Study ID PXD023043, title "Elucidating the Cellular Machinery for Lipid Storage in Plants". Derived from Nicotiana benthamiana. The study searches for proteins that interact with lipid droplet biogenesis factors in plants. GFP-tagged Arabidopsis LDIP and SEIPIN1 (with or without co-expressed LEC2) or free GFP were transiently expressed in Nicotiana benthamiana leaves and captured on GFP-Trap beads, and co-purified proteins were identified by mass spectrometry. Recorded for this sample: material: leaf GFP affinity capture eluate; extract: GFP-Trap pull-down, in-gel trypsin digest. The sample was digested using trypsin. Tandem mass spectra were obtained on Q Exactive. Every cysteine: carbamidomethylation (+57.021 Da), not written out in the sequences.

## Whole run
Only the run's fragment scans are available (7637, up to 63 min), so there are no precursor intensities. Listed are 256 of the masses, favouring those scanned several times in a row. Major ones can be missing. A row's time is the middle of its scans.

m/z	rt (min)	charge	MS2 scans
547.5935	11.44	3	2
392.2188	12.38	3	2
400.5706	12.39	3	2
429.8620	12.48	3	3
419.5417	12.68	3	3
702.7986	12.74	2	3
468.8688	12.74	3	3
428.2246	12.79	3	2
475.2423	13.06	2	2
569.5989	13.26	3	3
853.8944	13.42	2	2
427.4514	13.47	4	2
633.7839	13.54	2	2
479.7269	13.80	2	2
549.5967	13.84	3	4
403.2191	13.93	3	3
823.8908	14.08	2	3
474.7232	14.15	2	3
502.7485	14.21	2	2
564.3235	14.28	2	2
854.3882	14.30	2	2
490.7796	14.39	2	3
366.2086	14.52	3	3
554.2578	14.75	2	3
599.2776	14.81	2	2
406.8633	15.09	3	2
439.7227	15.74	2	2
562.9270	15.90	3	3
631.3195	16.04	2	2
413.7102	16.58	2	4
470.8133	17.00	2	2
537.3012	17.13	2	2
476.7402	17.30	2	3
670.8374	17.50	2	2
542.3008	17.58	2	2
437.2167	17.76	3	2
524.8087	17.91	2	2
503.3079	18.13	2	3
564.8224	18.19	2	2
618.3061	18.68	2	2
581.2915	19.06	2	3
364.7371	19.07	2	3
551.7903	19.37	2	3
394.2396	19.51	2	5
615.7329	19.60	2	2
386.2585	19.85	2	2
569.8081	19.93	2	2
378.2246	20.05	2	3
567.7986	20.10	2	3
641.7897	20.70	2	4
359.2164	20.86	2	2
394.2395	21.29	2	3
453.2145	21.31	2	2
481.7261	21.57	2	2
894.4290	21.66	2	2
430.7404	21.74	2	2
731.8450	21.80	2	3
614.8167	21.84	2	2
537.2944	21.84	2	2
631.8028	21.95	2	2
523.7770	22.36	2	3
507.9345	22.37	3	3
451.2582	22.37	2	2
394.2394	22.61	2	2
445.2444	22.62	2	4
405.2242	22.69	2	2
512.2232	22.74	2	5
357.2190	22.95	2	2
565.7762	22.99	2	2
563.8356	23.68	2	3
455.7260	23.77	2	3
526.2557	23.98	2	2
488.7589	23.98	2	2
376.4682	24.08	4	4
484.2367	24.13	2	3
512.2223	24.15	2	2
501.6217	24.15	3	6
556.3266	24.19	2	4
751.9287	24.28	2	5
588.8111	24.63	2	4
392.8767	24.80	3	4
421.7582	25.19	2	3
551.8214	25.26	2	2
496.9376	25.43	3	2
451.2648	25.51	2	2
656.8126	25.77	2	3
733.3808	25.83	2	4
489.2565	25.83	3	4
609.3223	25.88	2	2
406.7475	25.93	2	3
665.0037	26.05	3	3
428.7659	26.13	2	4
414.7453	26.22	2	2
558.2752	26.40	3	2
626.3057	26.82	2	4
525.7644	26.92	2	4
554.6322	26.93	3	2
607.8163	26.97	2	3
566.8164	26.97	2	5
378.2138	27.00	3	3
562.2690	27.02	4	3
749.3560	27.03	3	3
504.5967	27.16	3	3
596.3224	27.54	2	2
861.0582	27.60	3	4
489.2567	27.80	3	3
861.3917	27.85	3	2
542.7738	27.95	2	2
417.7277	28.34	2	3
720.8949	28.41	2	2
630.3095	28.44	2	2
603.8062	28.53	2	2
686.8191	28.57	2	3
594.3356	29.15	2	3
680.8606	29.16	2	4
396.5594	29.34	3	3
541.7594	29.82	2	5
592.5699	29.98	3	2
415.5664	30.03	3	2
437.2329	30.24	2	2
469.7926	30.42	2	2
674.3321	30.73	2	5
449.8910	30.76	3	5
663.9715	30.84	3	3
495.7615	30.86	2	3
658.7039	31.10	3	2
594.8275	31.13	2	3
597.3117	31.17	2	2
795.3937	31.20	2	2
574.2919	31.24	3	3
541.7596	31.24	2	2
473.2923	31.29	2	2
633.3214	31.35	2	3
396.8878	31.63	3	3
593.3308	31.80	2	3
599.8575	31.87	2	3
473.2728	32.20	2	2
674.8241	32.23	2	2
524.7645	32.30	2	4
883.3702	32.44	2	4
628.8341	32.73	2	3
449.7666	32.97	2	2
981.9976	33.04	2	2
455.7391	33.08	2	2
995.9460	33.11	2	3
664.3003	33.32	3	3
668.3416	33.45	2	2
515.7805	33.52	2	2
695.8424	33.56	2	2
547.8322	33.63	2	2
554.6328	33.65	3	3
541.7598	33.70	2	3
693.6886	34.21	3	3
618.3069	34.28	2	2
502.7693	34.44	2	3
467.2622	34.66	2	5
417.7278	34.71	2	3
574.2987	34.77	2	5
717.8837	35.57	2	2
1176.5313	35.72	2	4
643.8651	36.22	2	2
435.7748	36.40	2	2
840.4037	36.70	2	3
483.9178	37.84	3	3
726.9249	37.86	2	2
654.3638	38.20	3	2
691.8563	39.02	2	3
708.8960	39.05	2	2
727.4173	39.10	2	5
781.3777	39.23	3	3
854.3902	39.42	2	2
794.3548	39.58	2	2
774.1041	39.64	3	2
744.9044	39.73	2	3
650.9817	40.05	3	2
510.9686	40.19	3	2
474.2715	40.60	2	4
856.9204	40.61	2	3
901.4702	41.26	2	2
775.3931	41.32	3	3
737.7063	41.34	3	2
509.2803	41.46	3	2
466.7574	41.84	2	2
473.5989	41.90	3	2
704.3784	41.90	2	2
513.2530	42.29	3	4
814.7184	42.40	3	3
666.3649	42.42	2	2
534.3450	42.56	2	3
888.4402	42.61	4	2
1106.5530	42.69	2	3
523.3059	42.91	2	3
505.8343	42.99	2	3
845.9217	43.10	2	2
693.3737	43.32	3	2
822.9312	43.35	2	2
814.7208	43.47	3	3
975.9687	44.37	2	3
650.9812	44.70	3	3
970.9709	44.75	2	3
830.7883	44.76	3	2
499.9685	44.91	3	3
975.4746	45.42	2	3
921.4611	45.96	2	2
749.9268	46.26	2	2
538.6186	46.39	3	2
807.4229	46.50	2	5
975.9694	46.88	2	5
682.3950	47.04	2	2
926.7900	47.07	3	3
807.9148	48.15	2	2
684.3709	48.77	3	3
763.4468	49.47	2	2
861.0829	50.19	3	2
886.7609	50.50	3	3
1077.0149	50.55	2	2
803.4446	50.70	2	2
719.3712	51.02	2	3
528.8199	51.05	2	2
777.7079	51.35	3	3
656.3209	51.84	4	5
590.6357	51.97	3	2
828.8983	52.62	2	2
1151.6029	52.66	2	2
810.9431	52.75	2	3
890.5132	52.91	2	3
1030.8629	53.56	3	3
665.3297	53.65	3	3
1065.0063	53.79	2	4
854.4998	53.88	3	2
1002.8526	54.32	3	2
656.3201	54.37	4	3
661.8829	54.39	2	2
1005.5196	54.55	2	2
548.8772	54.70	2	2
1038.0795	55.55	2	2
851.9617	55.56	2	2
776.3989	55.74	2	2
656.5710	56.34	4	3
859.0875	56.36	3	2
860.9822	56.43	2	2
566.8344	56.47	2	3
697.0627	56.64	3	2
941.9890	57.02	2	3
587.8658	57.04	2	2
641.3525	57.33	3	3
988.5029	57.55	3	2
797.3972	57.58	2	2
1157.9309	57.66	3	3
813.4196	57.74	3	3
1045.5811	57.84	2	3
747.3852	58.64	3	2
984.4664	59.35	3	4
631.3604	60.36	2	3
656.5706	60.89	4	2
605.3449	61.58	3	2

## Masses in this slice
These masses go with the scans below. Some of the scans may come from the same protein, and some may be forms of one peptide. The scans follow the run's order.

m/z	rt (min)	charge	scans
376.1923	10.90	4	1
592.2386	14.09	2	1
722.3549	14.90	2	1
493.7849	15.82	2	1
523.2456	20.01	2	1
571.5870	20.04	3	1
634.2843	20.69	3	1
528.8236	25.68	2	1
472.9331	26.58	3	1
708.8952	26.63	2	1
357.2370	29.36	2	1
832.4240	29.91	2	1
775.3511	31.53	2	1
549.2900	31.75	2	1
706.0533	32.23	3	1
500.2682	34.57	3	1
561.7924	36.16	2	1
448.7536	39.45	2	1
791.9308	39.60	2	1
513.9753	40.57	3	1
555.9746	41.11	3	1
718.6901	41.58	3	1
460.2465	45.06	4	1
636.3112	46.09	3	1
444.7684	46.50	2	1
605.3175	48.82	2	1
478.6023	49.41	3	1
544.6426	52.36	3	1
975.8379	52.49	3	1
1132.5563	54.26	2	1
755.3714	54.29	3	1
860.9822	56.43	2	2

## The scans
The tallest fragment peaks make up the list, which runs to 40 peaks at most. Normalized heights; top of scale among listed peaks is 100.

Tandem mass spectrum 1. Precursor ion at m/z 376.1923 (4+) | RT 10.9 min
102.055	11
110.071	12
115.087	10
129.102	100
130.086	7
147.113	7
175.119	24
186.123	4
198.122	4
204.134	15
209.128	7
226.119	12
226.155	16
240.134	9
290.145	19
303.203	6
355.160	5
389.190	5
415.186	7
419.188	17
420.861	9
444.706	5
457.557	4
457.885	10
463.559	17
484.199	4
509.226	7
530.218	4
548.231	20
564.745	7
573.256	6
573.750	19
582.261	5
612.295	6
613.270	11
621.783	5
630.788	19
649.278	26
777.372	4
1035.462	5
Best hit: LKPQEEKTEEDR [99%]
Protein: 26S proteasome regulatory subunit 4 homolog A-like (LOC104247743, A0A1U7YTK3, Nicotiana sylvestris)
Fragment assignments: 649.278: y5, 175.119: y1, 548.231: y4, 290.145: y2, 630.788: y10(2+), 573.750: y9-17(2+), 419.188: y3, 463.559: y11(3+), 226.155: internal KP, 226.119: internal PQ, 102.055: imm E, 420.861: y10(3+), 509.226: y8-18(2+), 573.256: y9-18(2+), 612.295: internal PQEEK, 1035.462: y8, 444.706: y7-18(2+), 621.783: y10-18(2+), 389.190: y6(2+), 355.160: internal PQE, 582.261: y9(2+), 484.199: internal PQEE, 777.372: y6, 198.122: internal PQ-28, 530.218: y4-18

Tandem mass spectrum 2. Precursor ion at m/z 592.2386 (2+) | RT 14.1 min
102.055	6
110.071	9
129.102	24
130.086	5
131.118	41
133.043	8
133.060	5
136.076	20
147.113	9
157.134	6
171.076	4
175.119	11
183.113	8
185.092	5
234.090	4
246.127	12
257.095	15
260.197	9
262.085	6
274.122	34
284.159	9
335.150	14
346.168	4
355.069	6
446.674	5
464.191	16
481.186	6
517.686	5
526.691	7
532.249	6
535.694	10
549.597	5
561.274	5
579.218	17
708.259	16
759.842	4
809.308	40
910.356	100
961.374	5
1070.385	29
Best hit: ICTTEDECR [99%]
Protein: Translation factor GUF1 homolog, chloroplastic (LOC104218790, A0A1U7VMT8, Nicotiana sylvestris)
Fragment assignments: 910.356: y7, 809.308: y6, 274.122: b2, 1070.385: y8, 579.218: y4, 464.191: y3, 708.259: y5, 335.150: y2, 246.127: a2, 175.119: y1, 535.694: y8(2+), 133.043: imm C(cam), 526.691: y8-18(2+), 262.085: internal CT, 102.055: imm E, 446.674: y7-18(2+), 234.090: internal CT-28

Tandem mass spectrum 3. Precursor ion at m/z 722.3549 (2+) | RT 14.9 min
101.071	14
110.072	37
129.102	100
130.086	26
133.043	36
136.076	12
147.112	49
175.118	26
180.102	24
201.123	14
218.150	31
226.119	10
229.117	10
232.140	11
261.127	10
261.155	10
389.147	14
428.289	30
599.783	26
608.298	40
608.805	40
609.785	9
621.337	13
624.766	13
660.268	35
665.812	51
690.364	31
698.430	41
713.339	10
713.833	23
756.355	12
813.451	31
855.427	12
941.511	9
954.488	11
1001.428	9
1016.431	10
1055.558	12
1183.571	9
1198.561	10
Best hit: LDCNQDNRPLAK [99%]
Protein: Thioredoxin F-type, chloroplastic-like (LOC104233170, A0A1U7X1V1, Nicotiana sylvestris)
Fragment assignments: 129.102: y1-18, 665.812: y11(2+), 147.112: y1, 698.430: y6, 608.805: y10(2+) 13C, 608.298: y10(2+), 133.043: imm C(cam), 813.451: y7, 218.150: y2, 428.289: y4, 130.086: y1-17, 599.783: y10-17(2+), 713.833: p-17(2+), 389.147: b3, 101.071: imm Q, 201.123: a2, 1055.558: y9, 1016.431: b8, 1198.561: y10-17, 713.339: p-18(2+), 229.117: b2, 941.511: y8

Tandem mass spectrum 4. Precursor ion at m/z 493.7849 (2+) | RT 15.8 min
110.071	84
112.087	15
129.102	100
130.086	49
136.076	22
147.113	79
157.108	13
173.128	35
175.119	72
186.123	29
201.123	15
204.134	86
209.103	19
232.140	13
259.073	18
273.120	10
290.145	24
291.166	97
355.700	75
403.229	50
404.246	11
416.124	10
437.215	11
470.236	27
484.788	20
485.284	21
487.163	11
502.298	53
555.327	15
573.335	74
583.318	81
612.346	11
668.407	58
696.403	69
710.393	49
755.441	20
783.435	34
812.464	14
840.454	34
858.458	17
Best hit: RPSELISGK [99%]
Protein: Uncharacterized protein LOC104234156 (LOC104234156, A0A1U7X8J4, Nicotiana sylvestris)
Fragment assignments: 129.102: y1-18, 291.166: y3, 204.134: y2, 583.318: b5, 147.113: y1, 696.403: b6, 668.407: a6, 130.086: y1-17, 783.435: b7, 840.454: b8, 186.123: y2-18, 470.236: b4, 755.441: a7, 555.327: a5, 112.087: imm R-17, 812.464: a8, 404.246: y4

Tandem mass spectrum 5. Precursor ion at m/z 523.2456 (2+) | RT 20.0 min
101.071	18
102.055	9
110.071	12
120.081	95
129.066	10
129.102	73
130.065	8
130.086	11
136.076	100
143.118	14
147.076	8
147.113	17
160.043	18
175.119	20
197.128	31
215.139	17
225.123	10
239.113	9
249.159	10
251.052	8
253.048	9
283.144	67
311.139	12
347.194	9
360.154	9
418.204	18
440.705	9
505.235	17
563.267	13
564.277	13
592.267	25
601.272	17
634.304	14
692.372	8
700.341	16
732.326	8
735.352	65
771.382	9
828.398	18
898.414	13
Best hit: FYTASEAEK [99%]
Protein: 1,4-dihydroxy-2-naphthoyl-CoA synthase (LOC104210817, A0A1U7UZC5, Nicotiana sylvestris)
Fragment assignments: 136.076: imm Y, 120.081: imm F, 129.102: y1-18, 283.144: a2, 735.352: y7, 147.113: y1, 634.304: y6, 563.267: y5, 898.414: y8, 311.139: b2, 130.086: y1-17, 102.055: imm E, 440.705: y8-18(2+), 347.194: y3

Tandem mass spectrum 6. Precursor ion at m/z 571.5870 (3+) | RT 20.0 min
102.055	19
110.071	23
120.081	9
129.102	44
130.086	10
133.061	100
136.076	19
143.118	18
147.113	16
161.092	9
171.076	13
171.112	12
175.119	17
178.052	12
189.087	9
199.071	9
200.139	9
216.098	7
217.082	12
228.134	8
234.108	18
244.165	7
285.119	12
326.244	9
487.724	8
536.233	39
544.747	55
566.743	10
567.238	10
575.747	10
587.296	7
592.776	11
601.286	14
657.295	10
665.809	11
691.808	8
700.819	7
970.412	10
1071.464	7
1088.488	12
Best hit: unassigned

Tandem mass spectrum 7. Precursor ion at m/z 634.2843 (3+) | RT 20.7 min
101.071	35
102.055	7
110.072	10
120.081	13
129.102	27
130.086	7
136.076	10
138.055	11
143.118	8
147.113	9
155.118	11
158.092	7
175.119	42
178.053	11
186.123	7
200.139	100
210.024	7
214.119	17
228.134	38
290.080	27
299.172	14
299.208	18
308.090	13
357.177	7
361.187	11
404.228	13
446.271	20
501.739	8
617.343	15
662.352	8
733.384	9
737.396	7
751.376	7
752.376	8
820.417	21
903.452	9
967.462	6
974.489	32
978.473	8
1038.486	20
Best hit: no peptide assigned

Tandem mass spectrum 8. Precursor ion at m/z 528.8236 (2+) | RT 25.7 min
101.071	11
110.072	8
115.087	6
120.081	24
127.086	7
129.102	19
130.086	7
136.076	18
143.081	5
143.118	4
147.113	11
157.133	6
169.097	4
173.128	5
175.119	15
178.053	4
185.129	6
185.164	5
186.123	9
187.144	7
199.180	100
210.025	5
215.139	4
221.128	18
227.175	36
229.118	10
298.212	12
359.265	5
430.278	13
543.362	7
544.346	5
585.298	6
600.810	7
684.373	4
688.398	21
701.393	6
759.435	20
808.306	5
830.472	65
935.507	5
Best hit: LIAAGSGQLVK [99%]
Protein: Protein EARLY-RESPONSIVE TO DEHYDRATION 7, chloroplastic (LOC107800737, A0A1S4ASB4, Nicotiana tabacum)
Fragment assignments: 199.180: a2, 830.472: y9, 227.175: b2, 688.398: y7, 759.435: y8, 129.102: y1-18, 298.212: b3, 147.113: y1, 101.071: imm Q, 130.086: y1-17, 185.129: internal IA, 115.087: internal AA-28, 157.133: internal IA-28, 359.265: y3, 544.346: y5, 143.081: internal AA

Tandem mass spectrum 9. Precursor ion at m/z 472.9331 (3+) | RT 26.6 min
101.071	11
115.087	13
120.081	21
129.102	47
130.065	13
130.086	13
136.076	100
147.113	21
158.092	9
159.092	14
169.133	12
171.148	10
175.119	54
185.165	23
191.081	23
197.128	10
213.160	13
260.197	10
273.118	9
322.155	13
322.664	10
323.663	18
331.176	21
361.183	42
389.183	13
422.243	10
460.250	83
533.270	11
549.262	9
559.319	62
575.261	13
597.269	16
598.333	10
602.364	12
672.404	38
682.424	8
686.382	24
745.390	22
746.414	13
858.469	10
Best hit: YKQEPVLVVADR [98%]
Protein: Rubisco accumulation factor 1.2, chloroplastic (LOC107808875, A0A1S4BJ58, Nicotiana tabacum)
Fragment assignments: 136.076: imm Y, 460.250: y4, 559.319: y5, 175.119: y1, 361.183: y3, 672.404: y6, 185.165: internal VL-28, 745.390: b6, 323.663: b5(2+), 213.160: internal VL, 169.133: internal PV-28, 101.071: imm Q, 197.128: internal PV, 858.469: b7, 273.118: y2-17, 158.092: y1-17, 549.262: b4

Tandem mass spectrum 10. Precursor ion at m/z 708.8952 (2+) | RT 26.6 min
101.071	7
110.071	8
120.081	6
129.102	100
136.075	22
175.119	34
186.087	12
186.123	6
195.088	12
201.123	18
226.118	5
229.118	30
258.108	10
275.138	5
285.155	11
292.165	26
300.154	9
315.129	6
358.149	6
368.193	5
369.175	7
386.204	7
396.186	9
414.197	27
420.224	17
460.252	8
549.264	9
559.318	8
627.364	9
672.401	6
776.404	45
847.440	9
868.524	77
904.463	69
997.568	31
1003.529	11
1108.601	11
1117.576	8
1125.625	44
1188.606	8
The same neutral mass as scan 9, in a different charge state and at about the same time. The peaks in common include scan 9's b4, y1, y4, y5 and y6.
Best hit: YKQEPVLVVADR [99%]
Protein: Rubisco accumulation factor 1.2, chloroplastic (LOC107808875, A0A1S4BJ58, Nicotiana tabacum)
Fragment assignments: 868.524: y8, 1125.625: y10, 175.119: y1, 997.568: y9, 292.165: b2, 136.075: imm Y, 420.224: b3, 1108.601: y10-17, 258.108: internal QE, 627.364: y11(2+), 549.264: b4, 460.252: y4, 559.318: y5, 101.071: imm Q, 386.204: internal KQE, 672.401: y6, 275.138: b2-17, 368.193: internal KQE-18

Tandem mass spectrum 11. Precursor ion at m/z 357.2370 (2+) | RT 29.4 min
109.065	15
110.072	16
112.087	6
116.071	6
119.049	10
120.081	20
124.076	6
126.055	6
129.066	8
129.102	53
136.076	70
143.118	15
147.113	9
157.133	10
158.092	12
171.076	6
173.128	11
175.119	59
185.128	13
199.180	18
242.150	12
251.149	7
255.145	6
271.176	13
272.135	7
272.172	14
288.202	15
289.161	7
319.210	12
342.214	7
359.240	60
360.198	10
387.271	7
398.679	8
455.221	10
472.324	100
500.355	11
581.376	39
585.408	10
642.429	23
Best hit: AGLLALR [70%]; else AGIIALR [30%]
The sequence fits with Ile and with Leu.
Protein: 26S proteasome regulatory subunit 4 homolog A-like (LOC104247743, A0A1U7YTK3, Nicotiana sylvestris)
Fragment assignments (best match): 472.324: y4, 359.240: y3, 175.119: y1, 642.429: y6, 288.202: y2, 185.128: internal LA, 271.176: y2-17, 242.150: b3, 158.092: y1-17, 157.133: internal LA-28, 585.408: y5, 129.066: b2, 342.214: y3-17, 112.087: imm R-17

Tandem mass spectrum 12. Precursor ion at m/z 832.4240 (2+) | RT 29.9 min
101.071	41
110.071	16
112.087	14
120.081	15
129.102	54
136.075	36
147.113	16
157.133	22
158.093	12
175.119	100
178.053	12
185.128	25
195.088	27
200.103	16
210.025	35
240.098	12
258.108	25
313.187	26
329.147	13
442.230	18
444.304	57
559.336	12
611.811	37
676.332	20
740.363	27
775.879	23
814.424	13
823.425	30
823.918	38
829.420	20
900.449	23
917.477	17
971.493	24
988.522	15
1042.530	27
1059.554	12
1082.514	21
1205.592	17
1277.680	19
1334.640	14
Best hit: LAQEYAAAASEDLRR [99%]
Protein: Rubisco accumulation factor 1.2, chloroplastic (LOC107808875, A0A1S4BJ58, Nicotiana tabacum)
Fragment assignments: 175.119: y1, 444.304: y3, 101.071: imm Q, 611.811: y11(2+), 136.075: imm Y, 823.425: p-18(2+), 1042.530: y10-17, 740.363: y13(2+), 313.187: b3, 258.108: internal QE, 185.128: b2, 971.493: y9-17, 900.449: y8-17, 775.879: y14(2+), 157.133: a2, 676.332: b6, 829.420: y7-17, 442.230: b4, 1205.592: y11-17, 917.477: y8, 200.103: internal AQ, 988.522: y9, 112.087: imm R-17, 1334.640: y12-17, 329.147: internal AQE, 240.098: internal QE-18, 559.336: y4, 158.093: y1-17, 1059.554: y10

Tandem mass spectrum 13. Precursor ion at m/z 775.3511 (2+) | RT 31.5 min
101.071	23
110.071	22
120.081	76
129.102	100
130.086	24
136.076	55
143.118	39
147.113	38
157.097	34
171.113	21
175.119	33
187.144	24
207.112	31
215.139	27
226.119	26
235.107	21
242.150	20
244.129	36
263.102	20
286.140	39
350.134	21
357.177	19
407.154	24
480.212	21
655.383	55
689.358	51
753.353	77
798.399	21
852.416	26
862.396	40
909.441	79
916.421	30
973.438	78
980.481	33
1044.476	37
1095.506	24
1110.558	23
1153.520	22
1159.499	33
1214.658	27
Best hit: VGSFDAGYGSSIM[Oxidation]SR [99%]
Protein: 1,4-dihydroxy-2-naphthoyl-CoA synthase (LOC104210817, A0A1U7UZC5, Nicotiana sylvestris)
Fragment assignments: 129.102: a2, 909.441: y9-64, 973.438: y9, 753.353: y7, 120.081: imm F, 136.076: imm Y, 1044.476: y10, 244.129: b3, 157.097: b2, 175.119: y1, 1159.499: y11, 980.481: y10-64, 207.112: internal SF-28, 916.421: y8, 226.119: b3-18, 852.416: y8-64, 407.154: internal GSFD, 1095.506: y11-64, 235.107: internal SF, 350.134: internal SFD, 263.102: internal FD
Likely interfering peptide: VGLQYQGPEVDAM[Oxidation]K, charge 2, m/z 775.88; its peaks: 147.113: y1, 480.212: y4, 689.358: b6, 862.396: y8, 1153.520: y10

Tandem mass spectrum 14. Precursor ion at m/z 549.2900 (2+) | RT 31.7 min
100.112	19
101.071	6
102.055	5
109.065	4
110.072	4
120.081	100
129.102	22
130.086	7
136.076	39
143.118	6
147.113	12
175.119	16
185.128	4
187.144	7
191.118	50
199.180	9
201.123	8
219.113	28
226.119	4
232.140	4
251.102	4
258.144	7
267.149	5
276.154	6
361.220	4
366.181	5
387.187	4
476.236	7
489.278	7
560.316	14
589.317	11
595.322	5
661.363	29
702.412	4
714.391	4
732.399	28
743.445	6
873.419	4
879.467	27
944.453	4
Best hit: AFFATAQSVR [99%]
Protein: a variant or close relative of Alpha-1,4 glucan phosphorylase (LOC104227105, A0A1U7WS86, Nicotiana sylvestris)
Fragment assignments: 120.081: imm F, 191.118: a2, 661.363: y6, 219.113: b2, 732.399: y7, 879.467: y8, 175.119: y1, 560.316: y5, 489.278: y4, 101.071: imm Q, 366.181: b3, 714.391: y7-18, 361.220: y3

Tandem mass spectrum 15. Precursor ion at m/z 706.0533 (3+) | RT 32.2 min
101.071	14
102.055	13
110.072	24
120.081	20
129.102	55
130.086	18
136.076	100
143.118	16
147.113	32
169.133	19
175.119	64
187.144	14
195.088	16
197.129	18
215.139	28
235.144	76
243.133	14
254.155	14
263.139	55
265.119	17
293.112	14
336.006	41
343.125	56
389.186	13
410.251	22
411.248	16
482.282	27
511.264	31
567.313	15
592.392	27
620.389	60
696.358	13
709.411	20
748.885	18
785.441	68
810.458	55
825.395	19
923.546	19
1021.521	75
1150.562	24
Best hit: GRPVPIPGSGM[Oxidation]QLTNIAHVR [90%]
Protein: Chloroplast stem-loop binding protein of 41 kDa a, chloroplastic (LOC104242851, A0A1U7YBU4, Nicotiana sylvestris)
Fragment assignments: 175.119: y1, 620.389: b6, 810.458: y7, 592.392: a6, 482.282: y4, 110.072: imm H, 410.251: b4, 709.411: y6, 923.546: y8, 748.885: y14(2+), 411.248: y3, 254.155: b5(2+), 101.071: imm Q, 389.186: internal M[Oxidation]QL

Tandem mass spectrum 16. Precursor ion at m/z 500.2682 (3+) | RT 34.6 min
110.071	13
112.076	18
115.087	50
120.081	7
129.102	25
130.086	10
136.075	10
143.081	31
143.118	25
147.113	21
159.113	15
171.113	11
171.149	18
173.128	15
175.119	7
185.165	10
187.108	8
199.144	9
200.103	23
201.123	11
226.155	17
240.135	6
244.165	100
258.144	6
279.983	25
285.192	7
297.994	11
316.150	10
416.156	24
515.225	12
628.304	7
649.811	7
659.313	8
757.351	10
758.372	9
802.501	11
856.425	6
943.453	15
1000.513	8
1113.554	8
Best hit: AAGLSVEIVHYDPK [99%]
Protein: Chloroplast stem-loop binding protein of 41 kDa a, chloroplastic (LOC104242851, A0A1U7YBU4, Nicotiana sylvestris)
Fragment assignments: 244.165: y2, 115.087: a2, 143.081: b2, 129.102: y1-18, 143.118: internal GL-28, 416.156: internal HYD, 200.103: b3, 147.113: y1, 226.155: y2-18, 159.113: internal SV-28, 173.128: internal LS-28, 110.071: imm H, 515.225: internal VHYD, 171.113: internal GL, 201.123: internal LS, 136.075: imm Y, 130.086: y1-17, 316.150: internal SVE, 659.313: y5, 1000.513: y8, 187.108: internal SV, 240.135: internal GLS-18, 258.144: internal GLS

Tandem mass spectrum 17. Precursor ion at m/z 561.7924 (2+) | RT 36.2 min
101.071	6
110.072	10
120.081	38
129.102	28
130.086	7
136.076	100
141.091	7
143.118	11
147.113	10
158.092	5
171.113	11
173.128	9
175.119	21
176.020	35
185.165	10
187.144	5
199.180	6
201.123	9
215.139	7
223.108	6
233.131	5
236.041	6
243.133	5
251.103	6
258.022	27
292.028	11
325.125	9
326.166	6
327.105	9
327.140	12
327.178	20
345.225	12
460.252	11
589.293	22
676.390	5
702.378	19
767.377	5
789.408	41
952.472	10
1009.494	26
Best hit: IGYSLEDVAR [70%]; else LGYSLEDVAR [30%]
The sequence fits with Ile and with Leu.
Protein: Alpha-1,4 glucan phosphorylase (LOC104227105, A0A1U7WS86, Nicotiana sylvestris)
Fragment assignments (best match): 136.076: imm Y, 789.408: y7, 1009.494: y9, 589.293: y5, 175.119: y1, 702.378: y6, 345.225: y3, 143.118: a2, 460.252: y4, 171.113: b2, 952.472: y8, 173.128: internal SL-28, 201.123: internal SL, 215.139: internal LE-28, 223.108: internal YS-28, 251.103: internal YS, 158.092: y1-17, 243.133: internal LE

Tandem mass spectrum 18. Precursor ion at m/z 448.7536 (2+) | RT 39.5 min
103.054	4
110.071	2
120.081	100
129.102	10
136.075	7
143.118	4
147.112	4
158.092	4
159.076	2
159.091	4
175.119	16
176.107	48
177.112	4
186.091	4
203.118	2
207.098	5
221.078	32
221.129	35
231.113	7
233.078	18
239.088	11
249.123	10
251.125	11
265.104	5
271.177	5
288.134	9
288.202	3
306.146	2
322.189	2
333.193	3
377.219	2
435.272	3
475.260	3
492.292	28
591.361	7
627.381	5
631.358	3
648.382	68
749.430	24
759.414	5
Best hit: FTGVGFLR [99%]
Protein: CpSecY (LOC104224590, A0A1U7WJY7, Nicotiana sylvestris)
Fragment assignments: 120.081: imm F, 648.382: y6, 221.129: a2, 492.292: y4, 749.430: y7, 175.119: y1, 249.123: b2, 288.134: b3-18, 591.361: y5, 231.113: b2-18, 271.177: y2-17, 158.092: y1-17, 631.358: y6-17, 288.202: y2, 435.272: y3, 159.076: internal TG, 306.146: b3

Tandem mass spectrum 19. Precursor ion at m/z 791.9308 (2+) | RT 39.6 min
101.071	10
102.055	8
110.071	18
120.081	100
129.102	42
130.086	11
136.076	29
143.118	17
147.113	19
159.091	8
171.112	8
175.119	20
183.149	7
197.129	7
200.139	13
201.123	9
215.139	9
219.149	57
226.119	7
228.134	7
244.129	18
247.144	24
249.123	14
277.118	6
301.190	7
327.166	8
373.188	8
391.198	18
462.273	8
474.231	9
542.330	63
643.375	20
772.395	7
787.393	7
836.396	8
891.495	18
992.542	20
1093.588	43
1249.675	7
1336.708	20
Best hit: FVSGVTTTFTPGAGLK [99%]
Protein: Thioredoxin-like protein AAED1, chloroplastic (LOC104224312, A0A1U7W2G1, Nicotiana sylvestris)
Fragment assignments: 120.081: imm F, 542.330: y6, 219.149: a2, 1093.588: y11, 129.102: y1-18, 247.144: b2, 643.375: y7, 992.542: y10, 1336.708: y14, 147.113: y1, 244.129: internal VSG, 391.198: b4, 891.495: y9, 143.118: internal GL-28, 249.123: internal TF, 130.086: y1-17, 201.123: internal VT, 327.166: internal TPGA, 373.188: b4-18, 171.112: internal GL, 1249.675: y13, 226.119: internal PGA

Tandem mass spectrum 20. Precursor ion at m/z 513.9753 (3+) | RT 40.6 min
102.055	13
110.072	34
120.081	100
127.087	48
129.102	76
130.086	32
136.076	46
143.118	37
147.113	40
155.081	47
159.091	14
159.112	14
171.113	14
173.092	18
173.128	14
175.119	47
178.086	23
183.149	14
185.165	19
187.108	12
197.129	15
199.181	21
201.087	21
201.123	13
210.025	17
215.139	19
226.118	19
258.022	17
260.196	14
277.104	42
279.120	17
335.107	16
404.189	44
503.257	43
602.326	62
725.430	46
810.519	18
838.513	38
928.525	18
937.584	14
Best hit: unassigned

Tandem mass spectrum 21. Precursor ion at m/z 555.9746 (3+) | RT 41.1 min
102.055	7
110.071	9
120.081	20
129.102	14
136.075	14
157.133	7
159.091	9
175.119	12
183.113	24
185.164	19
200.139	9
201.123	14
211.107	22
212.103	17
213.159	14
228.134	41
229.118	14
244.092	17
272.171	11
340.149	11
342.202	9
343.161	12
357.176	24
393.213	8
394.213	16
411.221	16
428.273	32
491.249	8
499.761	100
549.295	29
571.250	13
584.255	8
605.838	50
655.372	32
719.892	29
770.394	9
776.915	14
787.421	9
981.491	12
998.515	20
Best hit: LNEVLVPNPFDRPR [99%]
Protein: Uncharacterized protein LOC104234156 (LOC104234156, A0A1U7X8J4, Nicotiana sylvestris)
Fragment assignments: 499.761: y8(2+), 605.838: y10(2+), 228.134: b2, 428.273: y3, 655.372: y11(2+), 719.892: y12(2+), 549.295: y9(2+), 357.176: b3, 211.107: b2-17, 120.081: imm F, 998.515: y8, 185.164: internal VL-28, 244.092: internal NE, 212.103: internal PN, 394.213: y6(2+), 229.118: internal EV, 201.123: internal EV-28, 776.915: y13(2+), 213.159: internal VL, 571.250: internal PNPFD, 343.161: internal NEV, 981.491: y8-17, 175.119: y1, 340.149: b3-17, 272.171: y2, 200.139: a2, 770.394: y6-17, 787.421: y6, 342.202: internal EVL, 491.249: y8-17(2+), 102.055: imm E

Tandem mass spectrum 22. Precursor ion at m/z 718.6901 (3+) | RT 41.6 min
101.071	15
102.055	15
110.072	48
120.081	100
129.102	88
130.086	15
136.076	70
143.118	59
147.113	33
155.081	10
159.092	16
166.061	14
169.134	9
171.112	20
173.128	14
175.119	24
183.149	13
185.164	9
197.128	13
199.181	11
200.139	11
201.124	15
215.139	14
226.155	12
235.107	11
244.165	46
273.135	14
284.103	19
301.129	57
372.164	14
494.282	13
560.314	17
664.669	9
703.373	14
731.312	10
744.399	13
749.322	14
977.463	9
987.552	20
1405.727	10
Best hit: YHAEFTPSFSPEKFELPK [90%]
Protein: Alpha-1,4 glucan phosphorylase (LOC104227105, A0A1U7WS86, Nicotiana sylvestris)
Fragment assignments: 120.081: imm F, 129.102: y1-18, 136.076: imm Y, 301.129: b2, 110.072: imm H, 244.165: y2, 147.113: y1, 987.552: y8, 130.086: y1-17, 102.055: imm E, 372.164: b3, 703.373: y12(2+), 273.135: a2, 749.322: b6, 494.282: y8(2+), 226.155: y2-18, 235.107: internal SF, 1405.727: y12, 731.312: b6-18

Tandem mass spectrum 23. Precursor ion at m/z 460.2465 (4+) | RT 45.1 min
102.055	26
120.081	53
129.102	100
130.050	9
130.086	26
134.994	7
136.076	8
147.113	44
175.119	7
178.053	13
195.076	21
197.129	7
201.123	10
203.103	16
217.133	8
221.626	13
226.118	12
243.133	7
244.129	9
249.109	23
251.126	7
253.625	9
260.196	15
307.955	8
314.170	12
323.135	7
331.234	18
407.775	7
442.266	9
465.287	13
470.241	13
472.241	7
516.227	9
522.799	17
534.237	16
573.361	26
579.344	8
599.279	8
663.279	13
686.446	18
Best hit: EM[Oxidation]KFELDDKILEALK [99%]
Protein: Chloroplast stem-loop binding protein of 41 kDa a, chloroplastic (LOC104242851, A0A1U7YBU4, Nicotiana sylvestris)
Fragment assignments: 129.102: y1-18, 120.081: imm F, 147.113: y1, 130.086: y1-17, 573.361: y5, 102.055: a1, 686.446: y6, 331.234: y3, 522.799: y9(2+), 534.237: b4-18, 260.196: y2, 663.279: b5-18, 465.287: y8(2+), 314.170: internal LEA, 442.266: y4-18, 244.129: internal DK, 579.344: y10(2+), 243.133: internal EL, 407.775: y7(2+), 472.241: internal LDDK

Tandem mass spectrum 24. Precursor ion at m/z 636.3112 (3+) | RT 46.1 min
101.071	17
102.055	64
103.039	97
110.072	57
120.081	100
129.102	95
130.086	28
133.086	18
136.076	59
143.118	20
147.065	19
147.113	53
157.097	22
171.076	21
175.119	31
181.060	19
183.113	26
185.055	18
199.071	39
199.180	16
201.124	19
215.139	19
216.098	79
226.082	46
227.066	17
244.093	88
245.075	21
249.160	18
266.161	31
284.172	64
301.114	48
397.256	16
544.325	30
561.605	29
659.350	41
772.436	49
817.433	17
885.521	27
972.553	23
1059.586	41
Best hit: unidentified

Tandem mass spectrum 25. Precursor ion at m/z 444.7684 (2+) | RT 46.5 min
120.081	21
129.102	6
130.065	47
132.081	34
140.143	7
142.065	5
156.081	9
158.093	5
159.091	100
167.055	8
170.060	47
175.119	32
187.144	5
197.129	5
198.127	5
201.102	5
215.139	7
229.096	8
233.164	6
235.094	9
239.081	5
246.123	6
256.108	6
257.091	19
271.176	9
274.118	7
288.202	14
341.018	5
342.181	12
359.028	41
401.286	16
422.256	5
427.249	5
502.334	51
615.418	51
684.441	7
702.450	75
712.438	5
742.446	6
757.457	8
Best hit: WSLTLLR [99%]
Protein: Alpha-1,4 glucan phosphorylase (LOC104227105, A0A1U7WS86, Nicotiana sylvestris)
Fragment assignments: 159.091: imm W, 702.450: y6, 502.334: y4, 615.418: y5, 175.119: y1, 401.286: y3, 288.202: y2, 271.176: y2-17, 215.139: internal LT, 274.118: b2, 684.441: y6-18, 246.123: a2, 256.108: b2-18, 197.129: internal LT-18, 187.144: internal LT-28, 158.093: y1-17

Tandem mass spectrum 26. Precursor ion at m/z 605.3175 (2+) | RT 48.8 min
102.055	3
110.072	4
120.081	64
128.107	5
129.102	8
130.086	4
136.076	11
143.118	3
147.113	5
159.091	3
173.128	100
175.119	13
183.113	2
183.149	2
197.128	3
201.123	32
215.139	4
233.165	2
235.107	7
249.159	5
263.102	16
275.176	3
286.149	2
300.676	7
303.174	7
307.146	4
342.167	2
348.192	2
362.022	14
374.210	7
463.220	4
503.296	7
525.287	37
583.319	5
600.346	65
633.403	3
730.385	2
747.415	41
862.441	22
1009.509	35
Best hit: VTFDDKMVVR [90%]
Protein: (+)-lariciresinol reductase (LOC104234527, A0A1U7X6B7, Nicotiana sylvestris)
Fragment assignments: 173.128: a2, 120.081: imm F, 747.415: y6, 1009.509: y8, 201.123: b2, 862.441: y7, 263.102: internal FD, 175.119: y1, 235.107: internal FD-28, 374.210: y6(2+), 463.220: b4, 183.113: b2-18, 730.385: y6-17, 348.192: b3

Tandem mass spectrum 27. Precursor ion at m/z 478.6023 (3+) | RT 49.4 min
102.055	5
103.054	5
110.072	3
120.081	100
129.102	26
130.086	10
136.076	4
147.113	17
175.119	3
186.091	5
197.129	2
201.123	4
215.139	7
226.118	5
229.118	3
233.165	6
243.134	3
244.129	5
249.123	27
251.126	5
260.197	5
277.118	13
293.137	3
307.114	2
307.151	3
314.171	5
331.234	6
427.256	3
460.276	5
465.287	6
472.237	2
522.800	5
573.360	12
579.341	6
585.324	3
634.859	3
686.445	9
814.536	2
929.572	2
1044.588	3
Relative to scan 23, this peptide measures about 404.17 Da lighter. The peaks in common include that scan's y1, y2, y3, y5, y6, y8(2+), y9(2+) and y10(2+).
Best hit: FELDDKILEALK [99%]
Protein: Chloroplast stem-loop binding protein of 41 kDa a, chloroplastic (LOC104242851, A0A1U7YBU4, Nicotiana sylvestris)
Fragment assignments: 120.081: imm F, 249.123: a2, 129.102: y1-18, 147.113: y1, 277.118: b2, 573.360: y5, 130.086: y1-17, 686.445: y6, 215.139: internal EL-28, 465.287: y8(2+), 331.234: y3, 579.341: y10(2+), 460.276: y4, 260.197: y2, 522.800: y9(2+), 102.055: imm E, 244.129: internal DK, 314.171: internal LEA, 201.123: internal LD-28, 243.134: internal EL, 1044.588: y9, 427.256: internal ILEA, 229.118: internal LD, 634.859: y11-18(2+), 472.237: internal LDDK, 929.572: y8, 814.536: y7

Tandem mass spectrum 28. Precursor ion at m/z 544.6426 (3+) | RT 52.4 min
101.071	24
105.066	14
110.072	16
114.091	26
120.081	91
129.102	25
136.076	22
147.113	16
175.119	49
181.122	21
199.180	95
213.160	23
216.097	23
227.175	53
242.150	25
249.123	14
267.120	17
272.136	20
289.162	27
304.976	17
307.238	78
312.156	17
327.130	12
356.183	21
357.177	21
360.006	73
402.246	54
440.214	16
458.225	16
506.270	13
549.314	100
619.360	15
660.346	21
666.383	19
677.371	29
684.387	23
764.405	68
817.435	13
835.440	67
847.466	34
Best hit: no confident match

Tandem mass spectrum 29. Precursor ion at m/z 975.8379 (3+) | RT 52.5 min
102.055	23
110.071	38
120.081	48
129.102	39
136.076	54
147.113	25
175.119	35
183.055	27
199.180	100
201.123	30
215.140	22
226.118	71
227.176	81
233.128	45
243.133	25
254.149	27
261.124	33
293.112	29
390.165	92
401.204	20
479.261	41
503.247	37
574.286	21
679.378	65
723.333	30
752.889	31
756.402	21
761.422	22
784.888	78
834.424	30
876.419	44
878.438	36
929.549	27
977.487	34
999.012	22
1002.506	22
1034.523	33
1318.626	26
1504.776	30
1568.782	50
Best hit: LLEPYEIATVEVPEEHM[Oxidation]GSVVELLGR [90%]
Protein: Translation factor GUF1 homolog, chloroplastic (LOC104218790, A0A1U7VMT8, Nicotiana sylvestris)
Fragment assignments: 199.180: a2, 390.165: internal EPY, 227.176: b2, 784.888: y14(2+), 136.076: imm Y, 1568.782: y14, 110.071: imm H, 503.247: internal LEPY, 175.119: y1, 1034.523: y19(2+), 752.889: y14-64(2+), 1504.776: y14-64, 834.424: y15(2+), 929.549: y9, 102.055: imm E, 999.012: y18(2+), 574.286: internal PYEIA, 401.204: internal ATVE

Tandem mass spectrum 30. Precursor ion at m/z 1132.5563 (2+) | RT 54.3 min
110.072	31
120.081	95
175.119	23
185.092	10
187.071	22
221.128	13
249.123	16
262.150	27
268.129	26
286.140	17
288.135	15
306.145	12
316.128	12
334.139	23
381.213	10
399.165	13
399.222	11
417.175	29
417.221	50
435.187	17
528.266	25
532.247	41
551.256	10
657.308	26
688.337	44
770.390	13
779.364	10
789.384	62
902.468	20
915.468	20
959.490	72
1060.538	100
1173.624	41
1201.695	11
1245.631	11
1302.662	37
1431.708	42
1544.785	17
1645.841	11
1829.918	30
Best hit: EGFTPSTLEEITGLTGVDQNR [99%]
Protein: Rubisco accumulation factor 1.2, chloroplastic (LOC107808875, A0A1S4BJ58, Nicotiana tabacum)
Fragment assignments: 1060.538: y10, 120.081: imm F, 959.490: y9, 789.384: y7, 417.221: y3, 688.337: y6, 1431.708: y13, 1173.624: y11, 1302.662: y12, 1829.918: y17, 417.175: b4-18, 268.129: internal TPS-18, 657.308: internal PSTLEE, 528.266: internal PSTLE, 175.119: y1, 334.139: b3, 187.071: b2, 915.468: y17(2+), 902.468: y8, 286.140: internal TPS, 1544.785: y14, 435.187: b4, 249.123: internal FT, 221.128: internal FT-28, 306.145: a3, 316.128: b3-18, 1645.841: y15, 399.222: internal PSTL, 185.092: internal PS

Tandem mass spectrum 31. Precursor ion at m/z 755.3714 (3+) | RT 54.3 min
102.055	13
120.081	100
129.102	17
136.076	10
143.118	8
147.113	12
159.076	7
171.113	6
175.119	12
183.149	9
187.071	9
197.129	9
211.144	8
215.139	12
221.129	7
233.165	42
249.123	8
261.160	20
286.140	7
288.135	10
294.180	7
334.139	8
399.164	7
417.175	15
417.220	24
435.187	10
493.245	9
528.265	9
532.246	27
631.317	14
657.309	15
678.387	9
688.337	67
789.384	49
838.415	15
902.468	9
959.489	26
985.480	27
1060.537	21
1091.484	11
The same neutral mass as scan 30, at another charge and at about the same time. Recurring here: that scan's b4, y1, y3, y6, y7, y8, y9 and y10.
Best hit: EGFTPSTLEEITGLTGVDQNR [99%]
Protein: Rubisco accumulation factor 1.2, chloroplastic (LOC107808875, A0A1S4BJ58, Nicotiana tabacum)
Fragment assignments: 120.081: imm F, 688.337: y6, 789.384: y7, 959.489: y9, 417.220: y3, 1060.537: y10, 417.175: b4-18, 657.309: internal PSTLEE, 631.317: y5, 102.055: a1, 175.119: y1, 215.139: internal TL, 1091.484: b10, 435.187: b4, 187.071: b2, 528.265: internal PSTLE, 197.129: internal TL-18, 902.468: y8, 143.118: internal GL-28, 334.139: b3, 249.123: internal FT, 221.129: internal FT-28, 159.076: a2, 286.140: internal TPS, 171.113: internal GL

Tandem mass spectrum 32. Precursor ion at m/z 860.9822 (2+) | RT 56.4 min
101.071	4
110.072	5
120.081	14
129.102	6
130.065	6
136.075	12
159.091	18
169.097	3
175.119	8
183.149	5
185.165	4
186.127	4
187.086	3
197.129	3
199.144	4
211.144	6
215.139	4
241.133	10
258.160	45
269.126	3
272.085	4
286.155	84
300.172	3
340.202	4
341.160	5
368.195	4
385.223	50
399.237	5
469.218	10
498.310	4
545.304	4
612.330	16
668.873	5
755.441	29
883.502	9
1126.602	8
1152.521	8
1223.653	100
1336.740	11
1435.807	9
Best hit: WVVLPGWQPIAGLER [99%]
Protein: Rubisco accumulation factor 1.2, chloroplastic (LOC107808875, A0A1S4BJ58, Nicotiana tabacum)
Fragment assignments: 1223.653: y11, 286.155: b2, 385.223: b3, 258.160: a2, 755.441: y7, 159.091: imm W, 612.330: y11(2+), 1336.740: y12, 469.218: internal PGWQ, 1435.807: y13, 883.502: y8, 175.119: y1, 1126.602: y10, 211.144: internal LP, 341.160: internal PGW, 183.149: internal LP-28, 399.237: y3-18, 668.873: y12(2+), 199.144: internal VV, 498.310: b4, 101.071: imm Q, 545.304: y5

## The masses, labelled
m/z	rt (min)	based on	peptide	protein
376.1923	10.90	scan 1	LKPQEEKTEEDR	26S proteasome regulatory subunit 4 homolog A-like (A0A1U7YTK3)
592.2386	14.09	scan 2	ICTTEDECR	Translation factor GUF1 homolog, chloroplastic (A0A1U7VMT8)
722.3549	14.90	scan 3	LDCNQDNRPLAK	Thioredoxin F-type, chloroplastic-like (A0A1U7X1V1)
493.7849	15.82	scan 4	RPSELISGK	Uncharacterized protein LOC104234156 (A0A1U7X8J4)
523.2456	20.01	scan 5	FYTASEAEK	1,4-dihydroxy-2-naphthoyl-CoA synthase (A0A1U7UZC5)
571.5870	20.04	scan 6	unassigned	-
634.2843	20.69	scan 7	unassigned	-
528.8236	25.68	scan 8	LIAAGSGQLVK	Protein EARLY-RESPONSIVE TO DEHYDRATION 7, chloroplastic (A0A1S4ASB4)
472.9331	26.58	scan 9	YKQEPVLVVADR	Rubisco accumulation factor 1.2, chloroplastic (A0A1S4BJ58)
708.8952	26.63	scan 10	YKQEPVLVVADR	Rubisco accumulation factor 1.2, chloroplastic (A0A1S4BJ58)
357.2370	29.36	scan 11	AGLLALR (I or L uncertain)	26S proteasome regulatory subunit 4 homolog A-like (A0A1U7YTK3)
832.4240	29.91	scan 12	LAQEYAAAASEDLRR	Rubisco accumulation factor 1.2, chloroplastic (A0A1S4BJ58)
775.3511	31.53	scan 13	VGSFDAGYGSSIM[Oxidation]SR	1,4-dihydroxy-2-naphthoyl-CoA synthase (A0A1U7UZC5)
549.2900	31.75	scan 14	AFFATAQSVR	a variant or close relative of Alpha-1,4 glucan phosphorylase (A0A1U7WS86)
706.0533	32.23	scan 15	GRPVPIPGSGM[Oxidation]QLTNIAHVR	Chloroplast stem-loop binding protein of 41 kDa a, chloroplastic (A0A1U7YBU4)
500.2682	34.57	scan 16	AAGLSVEIVHYDPK	Chloroplast stem-loop binding protein of 41 kDa a, chloroplastic (A0A1U7YBU4)
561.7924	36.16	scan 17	IGYSLEDVAR (I or L uncertain)	Alpha-1,4 glucan phosphorylase (A0A1U7WS86)
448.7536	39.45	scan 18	FTGVGFLR	CpSecY (A0A1U7WJY7)
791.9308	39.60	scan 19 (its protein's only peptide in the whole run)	FVSGVTTTFTPGAGLK	Thioredoxin-like protein AAED1, chloroplastic (A0A1U7W2G1) (rests on one peptide)
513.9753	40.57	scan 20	unassigned	-
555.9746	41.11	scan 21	LNEVLVPNPFDRPR	Uncharacterized protein LOC104234156 (A0A1U7X8J4)
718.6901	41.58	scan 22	YHAEFTPSFSPEKFELPK	Alpha-1,4 glucan phosphorylase (A0A1U7WS86)
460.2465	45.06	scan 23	EM[Oxidation]KFELDDKILEALK	Chloroplast stem-loop binding protein of 41 kDa a, chloroplastic (A0A1U7YBU4)
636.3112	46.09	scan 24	unassigned	-
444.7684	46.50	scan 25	WSLTLLR	Alpha-1,4 glucan phosphorylase (A0A1U7WS86)
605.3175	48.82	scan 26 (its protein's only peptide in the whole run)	VTFDDKMVVR	(+)-lariciresinol reductase (A0A1U7X6B7) (rests on one peptide)
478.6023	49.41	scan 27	FELDDKILEALK	Chloroplast stem-loop binding protein of 41 kDa a, chloroplastic (A0A1U7YBU4)
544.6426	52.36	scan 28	unassigned	-
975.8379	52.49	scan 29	LLEPYEIATVEVPEEHM[Oxidation]GSVVELLGR	Translation factor GUF1 homolog, chloroplastic (A0A1U7VMT8)
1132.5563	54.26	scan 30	EGFTPSTLEEITGLTGVDQNR	Rubisco accumulation factor 1.2, chloroplastic (A0A1S4BJ58)
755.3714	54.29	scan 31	EGFTPSTLEEITGLTGVDQNR	Rubisco accumulation factor 1.2, chloroplastic (A0A1S4BJ58)
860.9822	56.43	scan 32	WVVLPGWQPIAGLER	Rubisco accumulation factor 1.2, chloroplastic (A0A1S4BJ58)

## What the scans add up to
- Scans 1 and 11: 2 peptides of 26S proteasome regulatory subunit 4 homolog A-like (LOC104247743, A0A1U7YTK3, Nicotiana sylvestris). These scans cover residues 89-100 and 406-412 of its 444 residues.
- Scans 2 and 29: 2 peptides of Translation factor GUF1 homolog, chloroplastic (LOC104218790, A0A1U7VMT8, Nicotiana sylvestris). These scans cover residues 321-329 and 478-503 of its 679 residues.
- Scans 4 and 21: 2 peptides of Uncharacterized protein LOC104234156 (LOC104234156, A0A1U7X8J4, Nicotiana sylvestris). These scans cover residues 80-93 and 215-223 of its 354 residues.
- Scans 5 and 13: 2 peptides of 1,4-dihydroxy-2-naphthoyl-CoA synthase (LOC104210817, A0A1U7UZC5, Nicotiana sylvestris). These scans cover residues 208-222 and 238-246 of its 334 residues.
- Scans 9, 10, 12, 30, 31 and 32: 4 peptides of Rubisco accumulation factor 1.2, chloroplastic (LOC107808875, A0A1S4BJ58, Nicotiana tabacum). These scans cover residues 112-132, 231-245, 341-355 and 376-387 of its 454 residues.
- Scans 14, 17, 22 and 25: 4 peptides of Alpha-1,4 glucan phosphorylase (LOC104227105, A0A1U7WS86, Nicotiana sylvestris) or of its close relatives.
- Scans 15, 16, 23 and 27: 4 peptides of Chloroplast stem-loop binding protein of 41 kDa a, chloroplastic (LOC104242851, A0A1U7YBU4, Nicotiana sylvestris). These scans cover residues 254-273, 314-327 and 383-397 of its 402 residues.